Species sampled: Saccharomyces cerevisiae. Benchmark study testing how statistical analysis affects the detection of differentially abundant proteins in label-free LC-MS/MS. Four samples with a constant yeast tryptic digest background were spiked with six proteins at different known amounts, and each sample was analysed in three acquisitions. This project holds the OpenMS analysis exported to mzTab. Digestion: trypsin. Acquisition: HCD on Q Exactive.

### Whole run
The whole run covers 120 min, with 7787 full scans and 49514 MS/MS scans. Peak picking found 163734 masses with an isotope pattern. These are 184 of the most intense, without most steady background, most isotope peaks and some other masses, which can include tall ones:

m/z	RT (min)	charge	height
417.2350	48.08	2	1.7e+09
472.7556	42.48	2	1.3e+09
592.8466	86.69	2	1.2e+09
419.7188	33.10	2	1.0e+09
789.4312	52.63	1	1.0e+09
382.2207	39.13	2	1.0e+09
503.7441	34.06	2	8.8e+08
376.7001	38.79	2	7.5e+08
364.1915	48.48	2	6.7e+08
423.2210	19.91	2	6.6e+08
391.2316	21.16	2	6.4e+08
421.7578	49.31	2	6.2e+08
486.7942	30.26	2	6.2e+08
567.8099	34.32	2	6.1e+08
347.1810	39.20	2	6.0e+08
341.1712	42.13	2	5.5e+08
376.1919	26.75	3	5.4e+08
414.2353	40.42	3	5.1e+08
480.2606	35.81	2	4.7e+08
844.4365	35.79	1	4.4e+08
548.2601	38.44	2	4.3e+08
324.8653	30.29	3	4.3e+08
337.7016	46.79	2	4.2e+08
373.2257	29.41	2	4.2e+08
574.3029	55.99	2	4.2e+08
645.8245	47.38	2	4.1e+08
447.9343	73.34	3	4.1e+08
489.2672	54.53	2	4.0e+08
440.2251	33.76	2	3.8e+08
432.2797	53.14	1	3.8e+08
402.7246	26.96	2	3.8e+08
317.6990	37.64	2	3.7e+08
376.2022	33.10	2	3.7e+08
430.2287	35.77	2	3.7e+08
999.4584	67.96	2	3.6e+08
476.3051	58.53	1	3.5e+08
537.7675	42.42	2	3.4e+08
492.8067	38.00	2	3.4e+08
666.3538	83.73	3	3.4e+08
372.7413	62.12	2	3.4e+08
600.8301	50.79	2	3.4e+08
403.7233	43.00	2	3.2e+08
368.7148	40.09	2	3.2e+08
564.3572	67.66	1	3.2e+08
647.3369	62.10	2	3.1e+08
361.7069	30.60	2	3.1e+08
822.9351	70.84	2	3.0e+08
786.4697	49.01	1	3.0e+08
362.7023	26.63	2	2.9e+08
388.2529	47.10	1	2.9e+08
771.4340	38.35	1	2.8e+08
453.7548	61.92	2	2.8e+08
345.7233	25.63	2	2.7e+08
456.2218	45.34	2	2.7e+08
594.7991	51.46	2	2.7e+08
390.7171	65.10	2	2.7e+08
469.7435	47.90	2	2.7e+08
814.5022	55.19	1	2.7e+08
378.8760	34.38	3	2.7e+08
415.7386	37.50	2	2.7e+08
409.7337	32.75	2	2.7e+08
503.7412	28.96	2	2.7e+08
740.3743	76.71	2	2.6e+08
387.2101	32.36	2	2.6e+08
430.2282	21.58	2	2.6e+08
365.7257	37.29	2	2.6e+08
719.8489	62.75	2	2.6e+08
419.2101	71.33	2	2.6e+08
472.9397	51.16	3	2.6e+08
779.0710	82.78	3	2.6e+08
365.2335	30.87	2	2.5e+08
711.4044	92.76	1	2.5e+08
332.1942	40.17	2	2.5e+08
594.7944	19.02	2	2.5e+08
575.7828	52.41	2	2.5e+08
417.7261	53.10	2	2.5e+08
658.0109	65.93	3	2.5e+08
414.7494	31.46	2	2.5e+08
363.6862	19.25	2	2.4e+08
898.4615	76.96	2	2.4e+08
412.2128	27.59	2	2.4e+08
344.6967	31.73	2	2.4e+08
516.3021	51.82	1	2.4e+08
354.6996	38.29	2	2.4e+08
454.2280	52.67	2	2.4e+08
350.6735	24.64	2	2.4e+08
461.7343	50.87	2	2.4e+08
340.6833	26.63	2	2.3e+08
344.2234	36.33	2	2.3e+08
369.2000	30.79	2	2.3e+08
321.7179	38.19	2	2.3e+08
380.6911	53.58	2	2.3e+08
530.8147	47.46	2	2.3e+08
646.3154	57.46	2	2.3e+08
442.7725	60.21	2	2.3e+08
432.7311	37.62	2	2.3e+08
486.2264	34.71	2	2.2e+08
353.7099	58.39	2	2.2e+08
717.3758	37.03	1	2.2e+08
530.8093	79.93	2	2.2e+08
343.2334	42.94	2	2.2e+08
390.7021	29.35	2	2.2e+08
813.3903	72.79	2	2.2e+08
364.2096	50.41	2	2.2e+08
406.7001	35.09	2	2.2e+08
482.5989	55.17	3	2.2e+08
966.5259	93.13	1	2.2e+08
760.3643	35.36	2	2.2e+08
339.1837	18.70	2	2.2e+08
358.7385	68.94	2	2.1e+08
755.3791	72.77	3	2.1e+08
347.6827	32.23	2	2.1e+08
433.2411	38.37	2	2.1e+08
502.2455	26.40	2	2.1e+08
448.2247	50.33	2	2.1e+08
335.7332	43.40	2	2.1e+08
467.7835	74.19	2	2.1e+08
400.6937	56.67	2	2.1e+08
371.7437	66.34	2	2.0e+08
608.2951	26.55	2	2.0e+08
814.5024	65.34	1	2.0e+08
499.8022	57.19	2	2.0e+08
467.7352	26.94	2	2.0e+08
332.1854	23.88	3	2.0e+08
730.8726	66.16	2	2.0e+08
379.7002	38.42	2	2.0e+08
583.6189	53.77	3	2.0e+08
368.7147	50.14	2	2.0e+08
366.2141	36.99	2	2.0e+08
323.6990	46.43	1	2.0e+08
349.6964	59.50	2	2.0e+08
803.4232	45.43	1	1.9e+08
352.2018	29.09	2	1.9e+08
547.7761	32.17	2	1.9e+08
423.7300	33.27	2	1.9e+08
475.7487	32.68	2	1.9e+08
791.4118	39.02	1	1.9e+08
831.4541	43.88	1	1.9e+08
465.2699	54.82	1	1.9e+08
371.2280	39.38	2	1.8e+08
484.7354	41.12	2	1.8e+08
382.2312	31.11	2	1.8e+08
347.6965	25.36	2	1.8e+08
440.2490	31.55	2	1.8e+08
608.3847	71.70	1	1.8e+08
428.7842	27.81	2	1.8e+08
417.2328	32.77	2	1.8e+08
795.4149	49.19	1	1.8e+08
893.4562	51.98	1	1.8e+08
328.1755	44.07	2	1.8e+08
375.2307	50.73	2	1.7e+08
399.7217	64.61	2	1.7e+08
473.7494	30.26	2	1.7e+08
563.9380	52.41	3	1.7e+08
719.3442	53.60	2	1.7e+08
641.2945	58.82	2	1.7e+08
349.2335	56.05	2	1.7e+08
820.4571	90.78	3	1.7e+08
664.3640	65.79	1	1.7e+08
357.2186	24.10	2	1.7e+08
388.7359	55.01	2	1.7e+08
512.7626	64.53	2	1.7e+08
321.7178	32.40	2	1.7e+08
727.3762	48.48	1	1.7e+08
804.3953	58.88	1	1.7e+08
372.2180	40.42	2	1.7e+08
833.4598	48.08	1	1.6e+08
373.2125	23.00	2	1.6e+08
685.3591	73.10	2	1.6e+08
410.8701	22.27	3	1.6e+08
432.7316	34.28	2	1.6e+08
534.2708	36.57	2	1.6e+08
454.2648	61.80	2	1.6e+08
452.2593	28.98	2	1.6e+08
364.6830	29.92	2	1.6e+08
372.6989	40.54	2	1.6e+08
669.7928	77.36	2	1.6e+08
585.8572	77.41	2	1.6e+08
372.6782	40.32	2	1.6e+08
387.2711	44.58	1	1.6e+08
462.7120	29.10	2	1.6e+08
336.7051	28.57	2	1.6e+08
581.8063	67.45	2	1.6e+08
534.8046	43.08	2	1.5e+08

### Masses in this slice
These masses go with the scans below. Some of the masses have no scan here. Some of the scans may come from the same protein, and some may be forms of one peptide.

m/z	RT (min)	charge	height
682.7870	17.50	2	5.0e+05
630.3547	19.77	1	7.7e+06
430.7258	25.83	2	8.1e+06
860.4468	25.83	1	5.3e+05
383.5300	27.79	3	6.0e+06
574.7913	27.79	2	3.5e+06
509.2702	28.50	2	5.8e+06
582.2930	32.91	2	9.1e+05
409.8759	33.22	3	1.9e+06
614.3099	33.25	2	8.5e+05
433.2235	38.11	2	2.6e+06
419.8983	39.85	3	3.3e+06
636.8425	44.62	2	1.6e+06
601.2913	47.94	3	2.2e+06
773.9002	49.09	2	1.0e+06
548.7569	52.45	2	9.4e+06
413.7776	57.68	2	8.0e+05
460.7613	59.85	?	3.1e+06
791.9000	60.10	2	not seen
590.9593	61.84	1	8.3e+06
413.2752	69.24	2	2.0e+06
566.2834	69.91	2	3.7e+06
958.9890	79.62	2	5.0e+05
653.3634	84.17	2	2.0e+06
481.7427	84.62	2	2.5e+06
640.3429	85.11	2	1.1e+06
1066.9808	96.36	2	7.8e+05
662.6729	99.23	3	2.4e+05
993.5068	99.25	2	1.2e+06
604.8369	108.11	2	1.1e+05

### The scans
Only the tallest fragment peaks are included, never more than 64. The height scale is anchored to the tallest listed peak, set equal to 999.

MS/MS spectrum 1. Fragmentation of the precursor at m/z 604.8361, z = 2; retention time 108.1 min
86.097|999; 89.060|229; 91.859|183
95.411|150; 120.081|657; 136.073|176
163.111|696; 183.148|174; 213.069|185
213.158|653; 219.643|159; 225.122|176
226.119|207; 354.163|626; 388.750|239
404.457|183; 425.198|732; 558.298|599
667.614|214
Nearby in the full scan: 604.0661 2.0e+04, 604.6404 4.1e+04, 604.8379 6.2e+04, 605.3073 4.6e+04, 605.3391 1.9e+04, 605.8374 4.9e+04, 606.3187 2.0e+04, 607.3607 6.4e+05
Call: (pyro)-QIEALIPQWK - fairly confident
Annotated peaks:
86.097  L/I immonium
425.198  b4
354.163  b3
558.298  y4
226.119  PQ internal
225.122  b2

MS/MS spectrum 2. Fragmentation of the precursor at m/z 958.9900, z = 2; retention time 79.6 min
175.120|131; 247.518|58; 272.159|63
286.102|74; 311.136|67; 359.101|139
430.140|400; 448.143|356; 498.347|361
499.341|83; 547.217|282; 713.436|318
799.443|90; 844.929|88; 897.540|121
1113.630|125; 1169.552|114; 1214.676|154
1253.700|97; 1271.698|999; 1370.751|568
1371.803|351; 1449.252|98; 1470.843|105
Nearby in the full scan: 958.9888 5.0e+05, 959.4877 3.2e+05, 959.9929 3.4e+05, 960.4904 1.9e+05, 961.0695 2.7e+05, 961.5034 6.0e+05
Call: DC(cam)TAVVGTSEALSQPLIR - confident
Annotated peaks:
1271.698  y12
1370.751  y13
430.140  b4-H2O
498.347  y4
448.143  b4
713.436  y6
547.217  b5
1214.676  y11
359.101  b3-H2O
175.120  y1
1113.630  y10
897.540  y8
1253.700  y12-H2O
272.159  TAV internal

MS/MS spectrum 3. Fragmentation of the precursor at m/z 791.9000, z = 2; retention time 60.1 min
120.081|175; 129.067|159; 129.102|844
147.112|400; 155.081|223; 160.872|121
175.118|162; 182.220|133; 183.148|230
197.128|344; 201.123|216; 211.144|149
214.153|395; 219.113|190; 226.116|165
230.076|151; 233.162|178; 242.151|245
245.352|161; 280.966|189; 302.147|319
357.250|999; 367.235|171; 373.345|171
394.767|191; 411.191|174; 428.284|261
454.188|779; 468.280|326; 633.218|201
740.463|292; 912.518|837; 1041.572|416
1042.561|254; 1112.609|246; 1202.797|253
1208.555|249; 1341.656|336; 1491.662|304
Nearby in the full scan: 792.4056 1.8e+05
Call: QLNDAEGDAALQPLK - fairly confident
Annotated peaks:
357.250  y3
129.102  y1-H2O
912.518  y9
454.188  b4-NH3
1041.572  y10
147.112  y1
214.153  a2
1341.656  y13
468.280  y4-NH3
740.463  y7
1208.555  b12-H2O
1112.609  y11
242.151  b2
183.148  PL-CO internal
230.076  ND internal
211.144  PL internal

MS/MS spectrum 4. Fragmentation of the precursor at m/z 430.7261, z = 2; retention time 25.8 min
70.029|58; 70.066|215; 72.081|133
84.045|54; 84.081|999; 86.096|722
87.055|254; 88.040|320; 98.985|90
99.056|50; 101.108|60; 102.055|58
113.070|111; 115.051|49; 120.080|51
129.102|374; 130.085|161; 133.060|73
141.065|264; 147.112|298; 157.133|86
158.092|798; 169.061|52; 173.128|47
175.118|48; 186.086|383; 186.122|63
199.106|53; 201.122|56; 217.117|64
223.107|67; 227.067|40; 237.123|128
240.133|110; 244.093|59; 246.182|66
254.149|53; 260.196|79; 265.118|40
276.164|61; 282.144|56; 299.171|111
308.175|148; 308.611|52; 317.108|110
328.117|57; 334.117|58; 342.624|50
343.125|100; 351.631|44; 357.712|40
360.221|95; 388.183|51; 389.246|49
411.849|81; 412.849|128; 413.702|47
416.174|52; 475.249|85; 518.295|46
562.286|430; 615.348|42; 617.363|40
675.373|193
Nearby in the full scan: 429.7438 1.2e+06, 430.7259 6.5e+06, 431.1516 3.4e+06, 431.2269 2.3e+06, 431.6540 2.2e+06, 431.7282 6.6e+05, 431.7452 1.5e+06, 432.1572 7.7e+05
Call: NAISDNVK - confident
Annotated peaks:
84.081  K-NH3 immonium
158.092  a2
86.096  L/I immonium
562.286  y5
186.086  b2
129.102  y1-H2O
88.040  D immonium
147.112  y1
87.055  a1
675.373  y6
130.085  y1-NH3
72.081  V immonium
299.171  b3
317.108  SDN internal
360.221  y3
475.249  y4
246.182  y2
101.108  K immonium
282.144  b3-NH3
201.122  IS internal
169.061  b2-NH3
416.174  SDNV internal
173.128  IS-CO internal

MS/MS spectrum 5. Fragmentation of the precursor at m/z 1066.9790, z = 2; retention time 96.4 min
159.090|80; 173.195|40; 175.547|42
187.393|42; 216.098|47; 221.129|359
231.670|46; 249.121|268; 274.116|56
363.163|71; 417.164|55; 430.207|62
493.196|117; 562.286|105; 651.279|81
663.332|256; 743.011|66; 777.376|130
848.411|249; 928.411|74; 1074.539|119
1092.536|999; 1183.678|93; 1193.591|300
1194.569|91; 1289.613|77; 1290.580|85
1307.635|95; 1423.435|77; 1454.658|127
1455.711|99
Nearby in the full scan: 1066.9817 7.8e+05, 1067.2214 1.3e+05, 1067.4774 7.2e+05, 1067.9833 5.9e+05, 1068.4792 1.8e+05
Call: TFEDWFNTPFANTGTQEK - confident
Annotated peaks:
1092.536  y10
221.129  a2
1193.591  y11
249.121  b2
663.332  y6
848.411  y8
777.376  y7
1074.539  y10-H2O
493.196  b4
562.286  y5
1307.635  y12
159.090  W immonium
1289.613  y12-H2O
430.207  PFAN internal
216.098  NT internal

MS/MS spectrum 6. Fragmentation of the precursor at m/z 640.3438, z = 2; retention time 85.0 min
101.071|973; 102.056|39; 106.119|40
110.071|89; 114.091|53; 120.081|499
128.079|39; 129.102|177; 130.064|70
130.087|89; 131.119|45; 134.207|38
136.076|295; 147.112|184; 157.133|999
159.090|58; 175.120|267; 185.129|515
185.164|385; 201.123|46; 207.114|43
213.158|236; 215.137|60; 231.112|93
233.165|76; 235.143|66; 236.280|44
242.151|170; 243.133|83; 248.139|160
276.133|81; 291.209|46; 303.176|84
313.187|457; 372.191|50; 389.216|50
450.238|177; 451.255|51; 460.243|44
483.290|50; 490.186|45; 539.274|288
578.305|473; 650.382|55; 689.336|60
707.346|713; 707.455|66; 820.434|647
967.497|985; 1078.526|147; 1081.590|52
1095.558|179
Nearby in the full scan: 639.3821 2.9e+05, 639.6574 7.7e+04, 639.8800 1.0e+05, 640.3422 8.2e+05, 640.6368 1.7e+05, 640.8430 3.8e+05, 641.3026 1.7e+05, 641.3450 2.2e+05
Call: ALQFLEQFQR - confident
Annotated peaks:
157.133  a2
967.497  y7
101.071  Q immonium
707.346  y5
820.434  y6
185.129  b2
120.081  F immonium
578.305  y4
313.187  b3
539.274  y8-H2O^2
175.120  y1
1095.558  y8
450.238  y3
242.151  LQ internal
248.139  QF-CO internal
1078.526  y8-NH3
303.176  y2
243.133  LE internal
276.133  QF internal
215.137  LE-CO internal
689.336  y5-H2O
389.216  LQF internal
102.056  E immonium

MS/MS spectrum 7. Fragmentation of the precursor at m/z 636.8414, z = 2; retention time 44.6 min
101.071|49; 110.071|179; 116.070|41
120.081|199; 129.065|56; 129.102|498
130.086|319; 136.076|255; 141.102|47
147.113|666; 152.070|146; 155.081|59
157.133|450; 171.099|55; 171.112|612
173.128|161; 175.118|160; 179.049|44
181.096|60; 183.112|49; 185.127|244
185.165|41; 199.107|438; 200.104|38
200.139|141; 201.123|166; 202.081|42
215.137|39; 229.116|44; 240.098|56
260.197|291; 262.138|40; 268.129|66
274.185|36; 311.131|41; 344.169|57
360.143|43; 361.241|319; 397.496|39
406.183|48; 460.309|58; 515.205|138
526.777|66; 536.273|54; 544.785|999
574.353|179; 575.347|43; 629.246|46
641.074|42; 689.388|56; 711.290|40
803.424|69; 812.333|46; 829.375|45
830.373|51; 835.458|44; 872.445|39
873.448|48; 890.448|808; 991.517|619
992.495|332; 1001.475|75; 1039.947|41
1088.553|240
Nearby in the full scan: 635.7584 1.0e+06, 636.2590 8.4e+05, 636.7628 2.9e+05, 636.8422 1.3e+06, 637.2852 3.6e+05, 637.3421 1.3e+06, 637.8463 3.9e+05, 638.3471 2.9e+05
Call: LAPTSNDNVTLK - confident
Annotated peaks:
544.785  y10^2
890.448  y8
147.113  y1
991.517  y9
171.112  PT-CO internal
129.102  y1-H2O
157.133  a2
199.107  PT internal
361.241  y3
130.086  y1-NH3
260.197  y2
185.127  b2
1088.553  y10
574.353  y5
201.123  VT internal
173.128  VT-CO internal
515.205  PTSND internal
803.424  y7
181.096  PT-H2O internal
460.309  y4
689.388  y6
536.273  y10-NH3^2
183.112  VT-H2O internal
873.448  y8-NH3
629.246  PTSNDN internal
202.081  SN internal
215.137  TL internal
872.445  y8-H2O

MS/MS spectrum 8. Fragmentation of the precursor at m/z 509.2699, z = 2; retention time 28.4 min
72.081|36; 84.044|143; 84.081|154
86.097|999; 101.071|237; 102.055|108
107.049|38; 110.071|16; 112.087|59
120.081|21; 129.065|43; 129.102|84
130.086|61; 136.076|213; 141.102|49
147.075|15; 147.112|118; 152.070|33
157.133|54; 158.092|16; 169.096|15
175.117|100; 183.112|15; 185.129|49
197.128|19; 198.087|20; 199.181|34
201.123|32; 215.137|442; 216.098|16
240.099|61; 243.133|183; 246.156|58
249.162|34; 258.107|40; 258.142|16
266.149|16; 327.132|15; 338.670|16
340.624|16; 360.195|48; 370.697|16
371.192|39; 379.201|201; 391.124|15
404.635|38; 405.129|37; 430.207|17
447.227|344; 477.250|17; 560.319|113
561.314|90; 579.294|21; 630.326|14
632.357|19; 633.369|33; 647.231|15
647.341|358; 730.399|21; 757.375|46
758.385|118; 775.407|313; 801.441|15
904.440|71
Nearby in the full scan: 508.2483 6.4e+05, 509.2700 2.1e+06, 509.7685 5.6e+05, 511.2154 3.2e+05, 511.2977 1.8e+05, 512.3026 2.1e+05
Call: LEQSLSNAR - confident
Annotated peaks:
86.097  L/I immonium
215.137  a2
647.341  y6
447.227  y4
775.407  y7
101.071  Q immonium
379.201  y7-H2O^2
243.133  b2
84.044  E-H2O immonium
758.385  y7-NH3
560.319  y5
102.055  E immonium
175.117  y1
904.440  y8
112.087  R-NH3 immonium
246.156  y2
360.195  y3
258.107  EQ internal
371.192  b3
201.123  SL internal
198.087  QS-H2O internal
430.207  y4-NH3
216.098  QS internal
158.092  y1-NH3
183.112  SL-H2O internal
630.326  y6-NH3

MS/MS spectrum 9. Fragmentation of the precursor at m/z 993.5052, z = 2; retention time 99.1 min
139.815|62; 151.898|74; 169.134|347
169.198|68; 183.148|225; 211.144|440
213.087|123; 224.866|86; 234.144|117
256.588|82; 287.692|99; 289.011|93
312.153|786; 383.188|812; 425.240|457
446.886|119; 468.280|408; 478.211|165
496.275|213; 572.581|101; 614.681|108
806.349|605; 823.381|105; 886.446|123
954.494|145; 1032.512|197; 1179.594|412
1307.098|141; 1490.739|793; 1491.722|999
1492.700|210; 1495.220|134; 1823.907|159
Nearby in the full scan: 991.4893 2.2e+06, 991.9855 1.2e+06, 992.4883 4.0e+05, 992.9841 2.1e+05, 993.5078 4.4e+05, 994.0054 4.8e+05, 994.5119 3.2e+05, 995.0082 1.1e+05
Call: LPVDAPDVFLINDVDESK - fairly confident
Annotated peaks:
1490.739  y13
312.153  PVD internal
806.349  y7
425.240  b4
211.144  b2
1179.594  y10
468.280  a5
183.148  a2
496.275  b5
1032.512  y9
478.211  y4
954.494  b9
213.087  PD internal
234.144  y2

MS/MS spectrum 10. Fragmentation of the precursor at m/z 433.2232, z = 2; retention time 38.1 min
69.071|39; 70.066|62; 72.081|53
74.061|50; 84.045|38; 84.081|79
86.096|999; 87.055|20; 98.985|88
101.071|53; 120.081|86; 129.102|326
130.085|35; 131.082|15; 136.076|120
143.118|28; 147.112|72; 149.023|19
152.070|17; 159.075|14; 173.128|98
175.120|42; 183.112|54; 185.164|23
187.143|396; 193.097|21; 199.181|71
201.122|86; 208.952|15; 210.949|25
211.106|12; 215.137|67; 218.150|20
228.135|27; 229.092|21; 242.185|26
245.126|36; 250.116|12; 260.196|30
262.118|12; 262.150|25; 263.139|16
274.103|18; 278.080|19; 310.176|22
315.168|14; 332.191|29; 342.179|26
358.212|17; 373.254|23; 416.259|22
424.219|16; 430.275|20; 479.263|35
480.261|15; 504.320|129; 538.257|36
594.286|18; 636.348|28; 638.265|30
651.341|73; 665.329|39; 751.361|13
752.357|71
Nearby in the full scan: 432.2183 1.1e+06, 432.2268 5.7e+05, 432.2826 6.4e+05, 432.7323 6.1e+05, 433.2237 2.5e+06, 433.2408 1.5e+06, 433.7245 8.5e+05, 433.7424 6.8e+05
Call: ISADFNAK - confident
Annotated peaks:
86.096  L/I immonium
129.102  y1-H2O
173.128  a2
120.081  F immonium
201.122  b2
84.081  K-NH3 immonium
147.112  y1
752.357  y7
183.112  b2-H2O
665.329  y6
130.085  y1-NH3
479.263  y4
332.191  y3
218.150  y2
87.055  N immonium
274.103  SAD internal
594.286  y5
424.219  prec-H2O^2
131.082  SA-CO internal
159.075  SA internal
315.168  y3-NH3
262.118  FN internal

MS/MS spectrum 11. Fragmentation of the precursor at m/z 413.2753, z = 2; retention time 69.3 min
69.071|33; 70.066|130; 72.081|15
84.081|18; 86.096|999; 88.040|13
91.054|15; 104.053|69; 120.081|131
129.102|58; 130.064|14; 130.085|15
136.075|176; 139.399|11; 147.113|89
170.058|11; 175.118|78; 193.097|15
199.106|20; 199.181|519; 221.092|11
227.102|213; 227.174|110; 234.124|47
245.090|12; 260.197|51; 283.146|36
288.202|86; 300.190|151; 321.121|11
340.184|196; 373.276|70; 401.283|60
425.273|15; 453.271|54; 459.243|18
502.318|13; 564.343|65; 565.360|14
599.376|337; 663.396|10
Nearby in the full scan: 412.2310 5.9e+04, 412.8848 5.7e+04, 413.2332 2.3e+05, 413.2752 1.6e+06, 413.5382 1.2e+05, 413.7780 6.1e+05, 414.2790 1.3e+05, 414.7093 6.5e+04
Call: ILPEIIK - tentative; or ILPEILK - doubtful
Annotated peaks (best match):
86.096  L/I immonium
199.181  a2
599.376  y5
227.102  PE internal
340.184  LPE internal
300.190  y5^2
70.066  P immonium
227.174  b2
147.113  y1
373.276  y3
129.102  y1-H2O
453.271  b4
260.197  y2
199.106  PE-CO internal
84.081  K-NH3 immonium
425.273  a4
130.085  y1-NH3
502.318  y4

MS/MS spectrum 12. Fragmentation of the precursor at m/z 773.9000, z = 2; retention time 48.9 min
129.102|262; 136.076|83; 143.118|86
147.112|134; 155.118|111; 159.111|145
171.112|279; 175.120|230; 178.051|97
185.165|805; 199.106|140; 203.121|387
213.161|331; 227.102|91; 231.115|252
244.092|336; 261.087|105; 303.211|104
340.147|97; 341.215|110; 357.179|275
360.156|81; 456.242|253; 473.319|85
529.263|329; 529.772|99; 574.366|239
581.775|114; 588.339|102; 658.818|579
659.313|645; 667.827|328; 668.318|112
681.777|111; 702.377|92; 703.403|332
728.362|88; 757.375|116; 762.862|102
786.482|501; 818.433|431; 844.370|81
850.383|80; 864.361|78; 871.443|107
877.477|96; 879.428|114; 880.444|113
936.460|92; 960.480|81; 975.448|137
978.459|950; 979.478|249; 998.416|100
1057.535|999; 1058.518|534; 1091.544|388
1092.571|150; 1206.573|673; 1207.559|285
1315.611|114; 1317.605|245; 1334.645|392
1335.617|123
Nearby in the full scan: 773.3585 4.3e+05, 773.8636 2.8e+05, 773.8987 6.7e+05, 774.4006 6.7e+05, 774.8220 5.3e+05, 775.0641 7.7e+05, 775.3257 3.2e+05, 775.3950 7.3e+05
Call: LVQDLC(cam)DETGIRK - confident
Annotated peaks:
978.459  y8
185.165  a2
1206.573  y10
659.313  y11-NH3^2
658.818  y11-H2O^2
818.433  y7
1334.645  y11
1091.544  y9
244.092  QD internal
703.403  y6
213.161  b2
667.827  y11^2
171.112  GI internal
129.102  y1-H2O
456.242  b4
1317.605  y11-NH3
574.366  y5
147.112  y1
341.215  b3
303.211  y2
143.118  GI-CO internal
473.319  y4
844.370  b7

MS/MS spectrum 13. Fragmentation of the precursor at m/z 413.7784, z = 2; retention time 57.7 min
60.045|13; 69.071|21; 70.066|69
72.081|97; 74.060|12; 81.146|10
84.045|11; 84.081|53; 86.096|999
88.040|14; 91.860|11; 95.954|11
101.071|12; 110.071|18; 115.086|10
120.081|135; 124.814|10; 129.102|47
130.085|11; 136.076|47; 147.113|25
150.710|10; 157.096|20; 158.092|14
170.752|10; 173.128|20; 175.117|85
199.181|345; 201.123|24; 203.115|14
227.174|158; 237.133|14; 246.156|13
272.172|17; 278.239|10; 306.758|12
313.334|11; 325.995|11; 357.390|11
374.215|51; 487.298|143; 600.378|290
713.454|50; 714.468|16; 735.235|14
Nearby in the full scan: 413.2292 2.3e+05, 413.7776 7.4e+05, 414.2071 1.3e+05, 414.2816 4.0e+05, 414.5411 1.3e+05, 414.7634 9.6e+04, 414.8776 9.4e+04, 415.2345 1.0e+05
Call: ILIIQAR - confident
Annotated peaks:
86.096  L/I immonium
199.181  a2
600.378  y5
227.174  b2
487.298  y4
175.117  y1
374.215  y3
713.454  y6
158.092  y1-NH3
246.156  y2
101.071  Q immonium
84.045  Q-NH3 immonium

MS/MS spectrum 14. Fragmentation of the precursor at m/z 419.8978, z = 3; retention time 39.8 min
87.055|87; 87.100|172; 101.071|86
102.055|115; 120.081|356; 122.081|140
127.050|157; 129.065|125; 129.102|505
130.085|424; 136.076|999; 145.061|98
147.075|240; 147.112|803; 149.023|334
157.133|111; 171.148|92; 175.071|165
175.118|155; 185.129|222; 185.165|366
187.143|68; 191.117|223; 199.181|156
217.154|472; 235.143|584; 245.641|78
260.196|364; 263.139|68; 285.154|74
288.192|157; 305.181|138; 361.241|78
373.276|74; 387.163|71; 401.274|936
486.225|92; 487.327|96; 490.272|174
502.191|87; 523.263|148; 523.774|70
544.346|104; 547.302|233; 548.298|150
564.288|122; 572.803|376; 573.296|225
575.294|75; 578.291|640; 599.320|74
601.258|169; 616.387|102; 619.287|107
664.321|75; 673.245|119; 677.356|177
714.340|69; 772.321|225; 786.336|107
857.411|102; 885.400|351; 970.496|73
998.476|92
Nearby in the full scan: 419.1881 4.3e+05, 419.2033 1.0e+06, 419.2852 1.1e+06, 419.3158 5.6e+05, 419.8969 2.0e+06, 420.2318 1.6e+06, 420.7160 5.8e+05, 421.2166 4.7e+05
Call: LVRDDDGNLIK - confident
Annotated peaks:
147.112  y1
129.102  y1-H2O
130.085  y1-NH3
572.803  y10^2
185.165  a2
260.196  y2
885.400  b8
523.263  y9^2
564.288  y10-NH3^2
544.346  y5
857.411  a8
487.327  y4
998.476  b9
502.191  RDDD internal
87.055  N immonium
373.276  y3
599.320  b5
285.154  GNL internal
970.496  a9
387.163  RDD internal
714.340  b6
187.143  y3^2

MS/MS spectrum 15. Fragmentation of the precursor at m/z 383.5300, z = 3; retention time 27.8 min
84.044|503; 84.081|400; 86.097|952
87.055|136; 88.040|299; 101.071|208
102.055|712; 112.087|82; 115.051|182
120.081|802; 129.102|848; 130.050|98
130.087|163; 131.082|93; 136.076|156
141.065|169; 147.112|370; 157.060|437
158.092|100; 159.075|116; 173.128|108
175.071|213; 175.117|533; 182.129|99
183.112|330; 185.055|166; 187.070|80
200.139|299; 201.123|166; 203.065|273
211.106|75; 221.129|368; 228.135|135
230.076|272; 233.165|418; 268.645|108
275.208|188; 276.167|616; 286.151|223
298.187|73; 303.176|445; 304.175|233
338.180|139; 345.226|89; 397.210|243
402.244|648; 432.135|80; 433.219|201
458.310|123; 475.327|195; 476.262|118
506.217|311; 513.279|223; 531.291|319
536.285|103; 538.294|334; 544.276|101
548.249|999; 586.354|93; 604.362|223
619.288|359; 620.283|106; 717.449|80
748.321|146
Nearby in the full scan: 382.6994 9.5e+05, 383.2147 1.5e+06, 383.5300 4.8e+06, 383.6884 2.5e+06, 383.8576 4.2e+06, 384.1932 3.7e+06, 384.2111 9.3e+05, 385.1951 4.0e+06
Call: SDDNIESIKK - confident
Annotated peaks:
86.097  L/I immonium
129.102  y1-H2O
102.055  E immonium
84.044  E-H2O immonium
84.081  K-NH3 immonium
147.112  y1
88.040  D immonium
203.065  b2
604.362  y5
175.071  a2
475.327  y4
275.208  y2
185.055  b2-H2O
130.087  y1-NH3
87.055  N immonium
586.354  y5-H2O
717.449  y6
432.135  b4

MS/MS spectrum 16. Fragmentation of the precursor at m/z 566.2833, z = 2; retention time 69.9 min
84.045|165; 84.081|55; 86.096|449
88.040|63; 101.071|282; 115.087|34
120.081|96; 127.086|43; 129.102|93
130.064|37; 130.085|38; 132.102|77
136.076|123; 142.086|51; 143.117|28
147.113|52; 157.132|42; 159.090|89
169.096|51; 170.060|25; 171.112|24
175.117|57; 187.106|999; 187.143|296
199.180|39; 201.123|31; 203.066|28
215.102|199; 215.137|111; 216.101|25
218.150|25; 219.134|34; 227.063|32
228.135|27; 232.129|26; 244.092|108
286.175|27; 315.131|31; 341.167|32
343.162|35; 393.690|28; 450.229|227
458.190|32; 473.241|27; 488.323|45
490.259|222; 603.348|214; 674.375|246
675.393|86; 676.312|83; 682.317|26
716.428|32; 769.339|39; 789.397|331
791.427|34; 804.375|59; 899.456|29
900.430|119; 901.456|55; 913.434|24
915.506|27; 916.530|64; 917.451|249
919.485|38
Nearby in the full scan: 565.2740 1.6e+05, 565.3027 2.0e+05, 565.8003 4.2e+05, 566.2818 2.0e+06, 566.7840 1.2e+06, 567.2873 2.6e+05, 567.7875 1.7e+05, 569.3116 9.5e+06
Call: DVQDAIRDSL - confident
Annotated peaks:
187.106  a2
86.096  L/I immonium
789.397  y7
101.071  Q immonium
917.451  y8
674.375  y6
450.229  y8-H2O^2
490.259  y4
603.348  y5
215.102  b2
84.045  Q-NH3 immonium
900.430  y8-NH3
244.092  QD internal
132.102  y1
88.040  a1
343.162  b3
219.134  y2
458.190  b4
315.131  QDA internal
201.123  y2-H2O
899.456  y8-H2O
203.066  DS internal
228.135  VQ internal
473.241  y4-NH3
913.434  b8

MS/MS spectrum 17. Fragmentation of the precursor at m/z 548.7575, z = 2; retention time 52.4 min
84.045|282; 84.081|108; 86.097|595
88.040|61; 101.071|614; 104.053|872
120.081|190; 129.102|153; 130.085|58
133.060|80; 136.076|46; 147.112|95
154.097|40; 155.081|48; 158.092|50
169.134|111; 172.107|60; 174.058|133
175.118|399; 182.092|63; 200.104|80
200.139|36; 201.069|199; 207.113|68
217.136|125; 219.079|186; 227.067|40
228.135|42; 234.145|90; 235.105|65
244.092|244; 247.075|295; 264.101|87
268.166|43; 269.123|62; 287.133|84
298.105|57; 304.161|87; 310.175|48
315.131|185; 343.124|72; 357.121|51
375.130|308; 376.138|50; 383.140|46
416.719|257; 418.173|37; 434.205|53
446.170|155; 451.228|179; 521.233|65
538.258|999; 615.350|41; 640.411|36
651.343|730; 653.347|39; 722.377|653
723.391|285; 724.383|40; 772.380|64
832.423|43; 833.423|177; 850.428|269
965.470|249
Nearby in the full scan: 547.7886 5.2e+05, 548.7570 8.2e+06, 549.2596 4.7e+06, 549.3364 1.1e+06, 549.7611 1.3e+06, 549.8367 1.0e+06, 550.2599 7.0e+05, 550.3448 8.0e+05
Call: MDQAISFER - confident
Annotated peaks:
538.258  y4
104.053  M immonium
651.343  y5
722.377  y6
101.071  Q immonium
86.097  L/I immonium
175.118  y1
375.130  b3
247.075  b2
84.045  E-H2O immonium
850.428  y7
416.719  y7-H2O^2
965.470  y8
244.092  DQ internal
120.081  F immonium
219.079  a2
315.131  DQA internal
451.228  y3
833.423  y7-NH3
446.170  b4
304.161  y2
287.133  y2-NH3
200.104  QA internal
207.113  SF-CO internal
235.105  SF internal
521.233  y4-NH3
88.040  D immonium
172.107  QA-CO internal
434.205  y3-NH3
357.121  b3-H2O
158.092  y1-NH3
832.423  y7-H2O
418.173  a4

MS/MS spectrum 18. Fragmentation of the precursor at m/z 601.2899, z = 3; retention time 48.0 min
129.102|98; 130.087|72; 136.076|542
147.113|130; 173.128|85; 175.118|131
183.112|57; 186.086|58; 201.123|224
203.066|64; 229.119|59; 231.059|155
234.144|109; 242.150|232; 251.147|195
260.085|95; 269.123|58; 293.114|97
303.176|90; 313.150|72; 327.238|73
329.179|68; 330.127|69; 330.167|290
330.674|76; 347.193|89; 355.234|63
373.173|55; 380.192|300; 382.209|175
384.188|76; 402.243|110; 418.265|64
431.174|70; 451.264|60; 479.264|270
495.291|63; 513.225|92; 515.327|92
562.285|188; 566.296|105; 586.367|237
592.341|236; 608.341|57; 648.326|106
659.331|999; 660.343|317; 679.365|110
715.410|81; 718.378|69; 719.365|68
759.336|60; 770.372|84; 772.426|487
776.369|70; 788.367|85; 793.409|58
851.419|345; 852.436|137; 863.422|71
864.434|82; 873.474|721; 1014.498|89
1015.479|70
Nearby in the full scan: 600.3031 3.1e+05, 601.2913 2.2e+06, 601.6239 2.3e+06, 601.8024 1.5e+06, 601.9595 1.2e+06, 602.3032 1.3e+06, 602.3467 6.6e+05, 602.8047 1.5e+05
Call: LHEVISGDYEPSQAEK - confident
Annotated peaks:
659.331  y6
136.076  Y immonium
851.419  b8
380.192  b3
330.167  y6^2
479.264  b4
592.341  b5
201.123  IS internal
251.147  b2
562.285  y5
147.113  y1
679.365  b6
129.102  y1-H2O
293.114  YE internal
260.085  SGD internal
513.225  PSQAE internal
347.193  y3
1014.498  b9
173.128  IS-CO internal
788.367  y7
770.372  y7-H2O
384.188  PSQA internal
130.087  y1-NH3
313.150  PSQ internal
776.369  y14^2
718.378  b7-H2O
329.179  y3-H2O
451.264  a4
229.119  EV internal
183.112  IS-H2O internal

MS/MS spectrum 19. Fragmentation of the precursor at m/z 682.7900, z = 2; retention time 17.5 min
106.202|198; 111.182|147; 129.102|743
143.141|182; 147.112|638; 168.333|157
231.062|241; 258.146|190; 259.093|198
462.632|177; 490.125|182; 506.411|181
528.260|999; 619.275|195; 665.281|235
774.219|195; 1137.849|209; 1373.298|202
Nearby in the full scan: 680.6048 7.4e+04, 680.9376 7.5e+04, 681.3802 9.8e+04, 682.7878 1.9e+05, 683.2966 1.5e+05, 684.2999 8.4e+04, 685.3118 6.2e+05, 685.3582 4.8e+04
Call: unknown

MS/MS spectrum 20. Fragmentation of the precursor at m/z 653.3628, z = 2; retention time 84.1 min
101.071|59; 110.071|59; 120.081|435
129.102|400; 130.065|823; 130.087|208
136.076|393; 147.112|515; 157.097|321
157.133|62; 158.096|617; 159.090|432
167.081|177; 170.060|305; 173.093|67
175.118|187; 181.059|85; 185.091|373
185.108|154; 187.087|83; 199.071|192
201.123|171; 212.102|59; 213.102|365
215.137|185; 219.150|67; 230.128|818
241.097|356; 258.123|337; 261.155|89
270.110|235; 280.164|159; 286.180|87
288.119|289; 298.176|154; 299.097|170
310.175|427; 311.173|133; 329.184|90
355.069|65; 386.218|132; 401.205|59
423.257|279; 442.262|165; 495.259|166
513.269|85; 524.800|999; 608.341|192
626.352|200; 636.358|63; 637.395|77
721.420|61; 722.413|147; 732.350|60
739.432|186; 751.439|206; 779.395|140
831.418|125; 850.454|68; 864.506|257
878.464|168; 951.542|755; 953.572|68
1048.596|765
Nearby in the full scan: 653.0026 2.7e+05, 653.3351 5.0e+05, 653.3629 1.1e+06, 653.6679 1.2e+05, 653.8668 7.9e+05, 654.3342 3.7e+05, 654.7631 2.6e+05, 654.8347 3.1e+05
Call: WAPSLNTIIYK - confident
Annotated peaks:
524.800  y9^2
230.128  a2
1048.596  y9
951.542  y8
147.112  y1
159.090  W immonium
310.175  y2
129.102  y1-H2O
136.076  Y immonium
185.091  PS internal
258.123  b2
157.097  PS-CO internal
423.257  y3
864.506  y7
130.087  y1-NH3
751.439  y6
626.352  PSLNTI internal
215.137  TI internal
167.081  PS-H2O internal
201.123  SL internal
442.262  LNTI internal
280.164  PSL-H2O internal
298.176  PSL internal
637.395  y5

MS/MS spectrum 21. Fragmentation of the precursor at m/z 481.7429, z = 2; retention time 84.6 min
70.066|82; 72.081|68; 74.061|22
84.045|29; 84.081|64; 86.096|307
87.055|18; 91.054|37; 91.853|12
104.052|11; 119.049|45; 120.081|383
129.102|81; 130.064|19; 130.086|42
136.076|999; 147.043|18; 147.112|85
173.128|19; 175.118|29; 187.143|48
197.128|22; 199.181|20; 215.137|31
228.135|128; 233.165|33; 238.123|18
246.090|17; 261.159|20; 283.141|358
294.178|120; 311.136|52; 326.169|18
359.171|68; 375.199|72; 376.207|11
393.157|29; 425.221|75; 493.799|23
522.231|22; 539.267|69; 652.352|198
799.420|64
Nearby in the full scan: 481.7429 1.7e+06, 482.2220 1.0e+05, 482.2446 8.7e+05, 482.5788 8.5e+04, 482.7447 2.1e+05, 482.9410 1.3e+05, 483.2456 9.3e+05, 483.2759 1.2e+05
Call: YFLNMFK - confident
Annotated peaks:
136.076  Y immonium
120.081  F immonium
283.141  a2
86.096  L/I immonium
652.352  y5
228.135  LN internal
294.178  y2
147.112  y1
129.102  y1-H2O
425.221  y3
375.199  FLN internal
539.267  y4
359.171  LNM internal
799.420  y6
84.081  K-NH3 immonium
311.136  b2
130.086  y1-NH3
233.165  FL-CO internal
393.157  NMF internal
522.231  y4-NH3
261.159  FL internal
87.055  N immonium
246.090  NM internal
104.052  M immonium

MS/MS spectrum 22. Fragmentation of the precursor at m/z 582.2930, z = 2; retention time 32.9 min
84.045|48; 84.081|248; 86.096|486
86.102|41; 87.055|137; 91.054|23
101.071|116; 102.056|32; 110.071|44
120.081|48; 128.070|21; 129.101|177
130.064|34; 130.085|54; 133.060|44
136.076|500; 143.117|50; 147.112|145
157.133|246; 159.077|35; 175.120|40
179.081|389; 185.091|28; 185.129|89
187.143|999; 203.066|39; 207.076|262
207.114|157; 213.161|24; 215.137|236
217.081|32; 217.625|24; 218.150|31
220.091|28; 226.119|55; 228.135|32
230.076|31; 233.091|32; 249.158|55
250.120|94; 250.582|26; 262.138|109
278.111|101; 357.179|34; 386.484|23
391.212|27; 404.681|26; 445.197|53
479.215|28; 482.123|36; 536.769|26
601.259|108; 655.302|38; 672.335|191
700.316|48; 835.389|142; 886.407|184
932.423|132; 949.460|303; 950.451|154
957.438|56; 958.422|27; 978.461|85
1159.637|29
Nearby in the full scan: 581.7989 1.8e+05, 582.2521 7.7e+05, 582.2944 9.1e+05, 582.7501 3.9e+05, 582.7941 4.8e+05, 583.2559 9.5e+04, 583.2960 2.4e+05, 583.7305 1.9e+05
Call: TLNYARPQSN - confident
Annotated peaks:
187.143  a2
136.076  Y immonium
86.096  L/I immonium
215.137  b2
672.335  y6
835.389  y7
87.055  N immonium
932.423  y8-NH3
101.071  Q immonium
278.111  NY internal
226.119  PQ internal
445.197  y4
84.045  Q-NH3 immonium
133.060  y1
203.066  y2-NH3
655.302  y6-NH3
220.091  y2

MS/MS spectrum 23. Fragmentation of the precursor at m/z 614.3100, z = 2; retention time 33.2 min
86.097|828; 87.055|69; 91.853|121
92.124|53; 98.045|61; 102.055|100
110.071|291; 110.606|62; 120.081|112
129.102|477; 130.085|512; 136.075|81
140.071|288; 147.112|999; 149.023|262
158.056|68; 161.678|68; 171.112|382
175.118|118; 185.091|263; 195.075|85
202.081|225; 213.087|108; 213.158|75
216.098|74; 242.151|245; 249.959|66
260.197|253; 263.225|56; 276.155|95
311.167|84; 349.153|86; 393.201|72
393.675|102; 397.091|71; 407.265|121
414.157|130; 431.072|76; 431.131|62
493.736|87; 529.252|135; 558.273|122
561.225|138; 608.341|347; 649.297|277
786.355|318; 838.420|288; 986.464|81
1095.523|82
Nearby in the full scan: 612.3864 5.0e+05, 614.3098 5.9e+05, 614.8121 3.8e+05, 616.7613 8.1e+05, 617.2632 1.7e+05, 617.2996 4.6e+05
Call: LGASLHNQMEK - confident
Annotated peaks:
147.112  y1
86.097  L/I immonium
130.085  y1-NH3
129.102  y1-H2O
171.112  b2
786.355  y6
110.071  H immonium
649.297  y5
242.151  b3
529.252  y9^2
393.675  y6^2
102.055  E immonium
276.155  y2
493.736  y8^2
311.167  b4-H2O
986.464  y8
216.098  GAS internal
87.055  N immonium

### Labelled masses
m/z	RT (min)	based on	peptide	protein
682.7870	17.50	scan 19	not assigned	-
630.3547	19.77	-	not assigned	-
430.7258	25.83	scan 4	NAISDNVK	URA6
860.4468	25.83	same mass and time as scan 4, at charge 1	NAISDNVK	URA6
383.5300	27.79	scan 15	SDDNIESIKK	URA6
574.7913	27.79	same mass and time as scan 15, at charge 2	SDDNIESIKK	URA6
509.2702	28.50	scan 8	LEQSLSNAR	SLA2
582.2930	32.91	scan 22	TLNYARPQSN	BNA1
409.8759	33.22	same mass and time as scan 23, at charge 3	LGASLHNQMEK	STH1
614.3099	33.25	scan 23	LGASLHNQMEK	STH1
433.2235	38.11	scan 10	ISADFNAK	STH1
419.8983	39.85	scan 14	LVRDDDGNLIK	RAP1
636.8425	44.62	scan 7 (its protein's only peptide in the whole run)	LAPTSNDNVTLK	SYN8 (rests on one peptide)
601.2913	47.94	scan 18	LHEVISGDYEPSQAEK	RAP1
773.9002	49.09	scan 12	LVQDLC(cam)DETGIRK	RAP1
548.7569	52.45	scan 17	MDQAISFER	URA6
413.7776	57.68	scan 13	ILIIQAR	GPA1
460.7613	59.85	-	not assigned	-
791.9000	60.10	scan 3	QLNDAEGDAALQPLK	SLA2
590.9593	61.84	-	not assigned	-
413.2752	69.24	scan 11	ILPEIIK (uncertain)	MTR10 (or a close relative), if the peptide is right
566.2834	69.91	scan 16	DVQDAIRDSL	URA6
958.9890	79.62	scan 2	DC(cam)TAVVGTSEALSQPLIR	MTR10
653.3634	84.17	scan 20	WAPSLNTIIYK	STH1
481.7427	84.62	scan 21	YFLNMFK	RAP1
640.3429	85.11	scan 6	ALQFLEQFQR	MTR10
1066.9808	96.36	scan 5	TFEDWFNTPFANTGTQEK	STH1
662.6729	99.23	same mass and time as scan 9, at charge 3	LPVDAPDVFLINDVDESK	SLA2
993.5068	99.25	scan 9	LPVDAPDVFLINDVDESK	SLA2
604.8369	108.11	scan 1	(pyro)-QIEALIPQWK	MTR10

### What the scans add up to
- Scans 1, 2 and 6: 3 peptides of mRNA transport regulator MTR10 (MTR10, Q99189). These scans cover residues 28-37, 417-434 and 606-615 of its 972 residues. Scan 11 may belong here too.
- Scans 3, 8 and 9: 3 peptides of Protein SLA2 (SLA2, P33338). These scans cover residues 211-225, 257-274 and 943-951 of its 968 residues.
- Scans 4, 15, 16 and 17: 4 peptides of Uridylate kinase (URA6, P15700). These scans cover residues 87-94, 109-117, 149-158 and 195-204 of its 204 residues.
- Scans 5, 10, 20 and 23: 4 peptides of Nuclear protein STH1/NPS1 (STH1, P32597). These scans cover residues 161-168, 354-364, 541-551 and 654-671 of its 1359 residues.
- Scans 12, 14, 18 and 21: 4 peptides of DNA-binding protein RAP1 (RAP1, P11938). These scans cover residues 427-437, 720-748 and 768-774 of its 827 residues.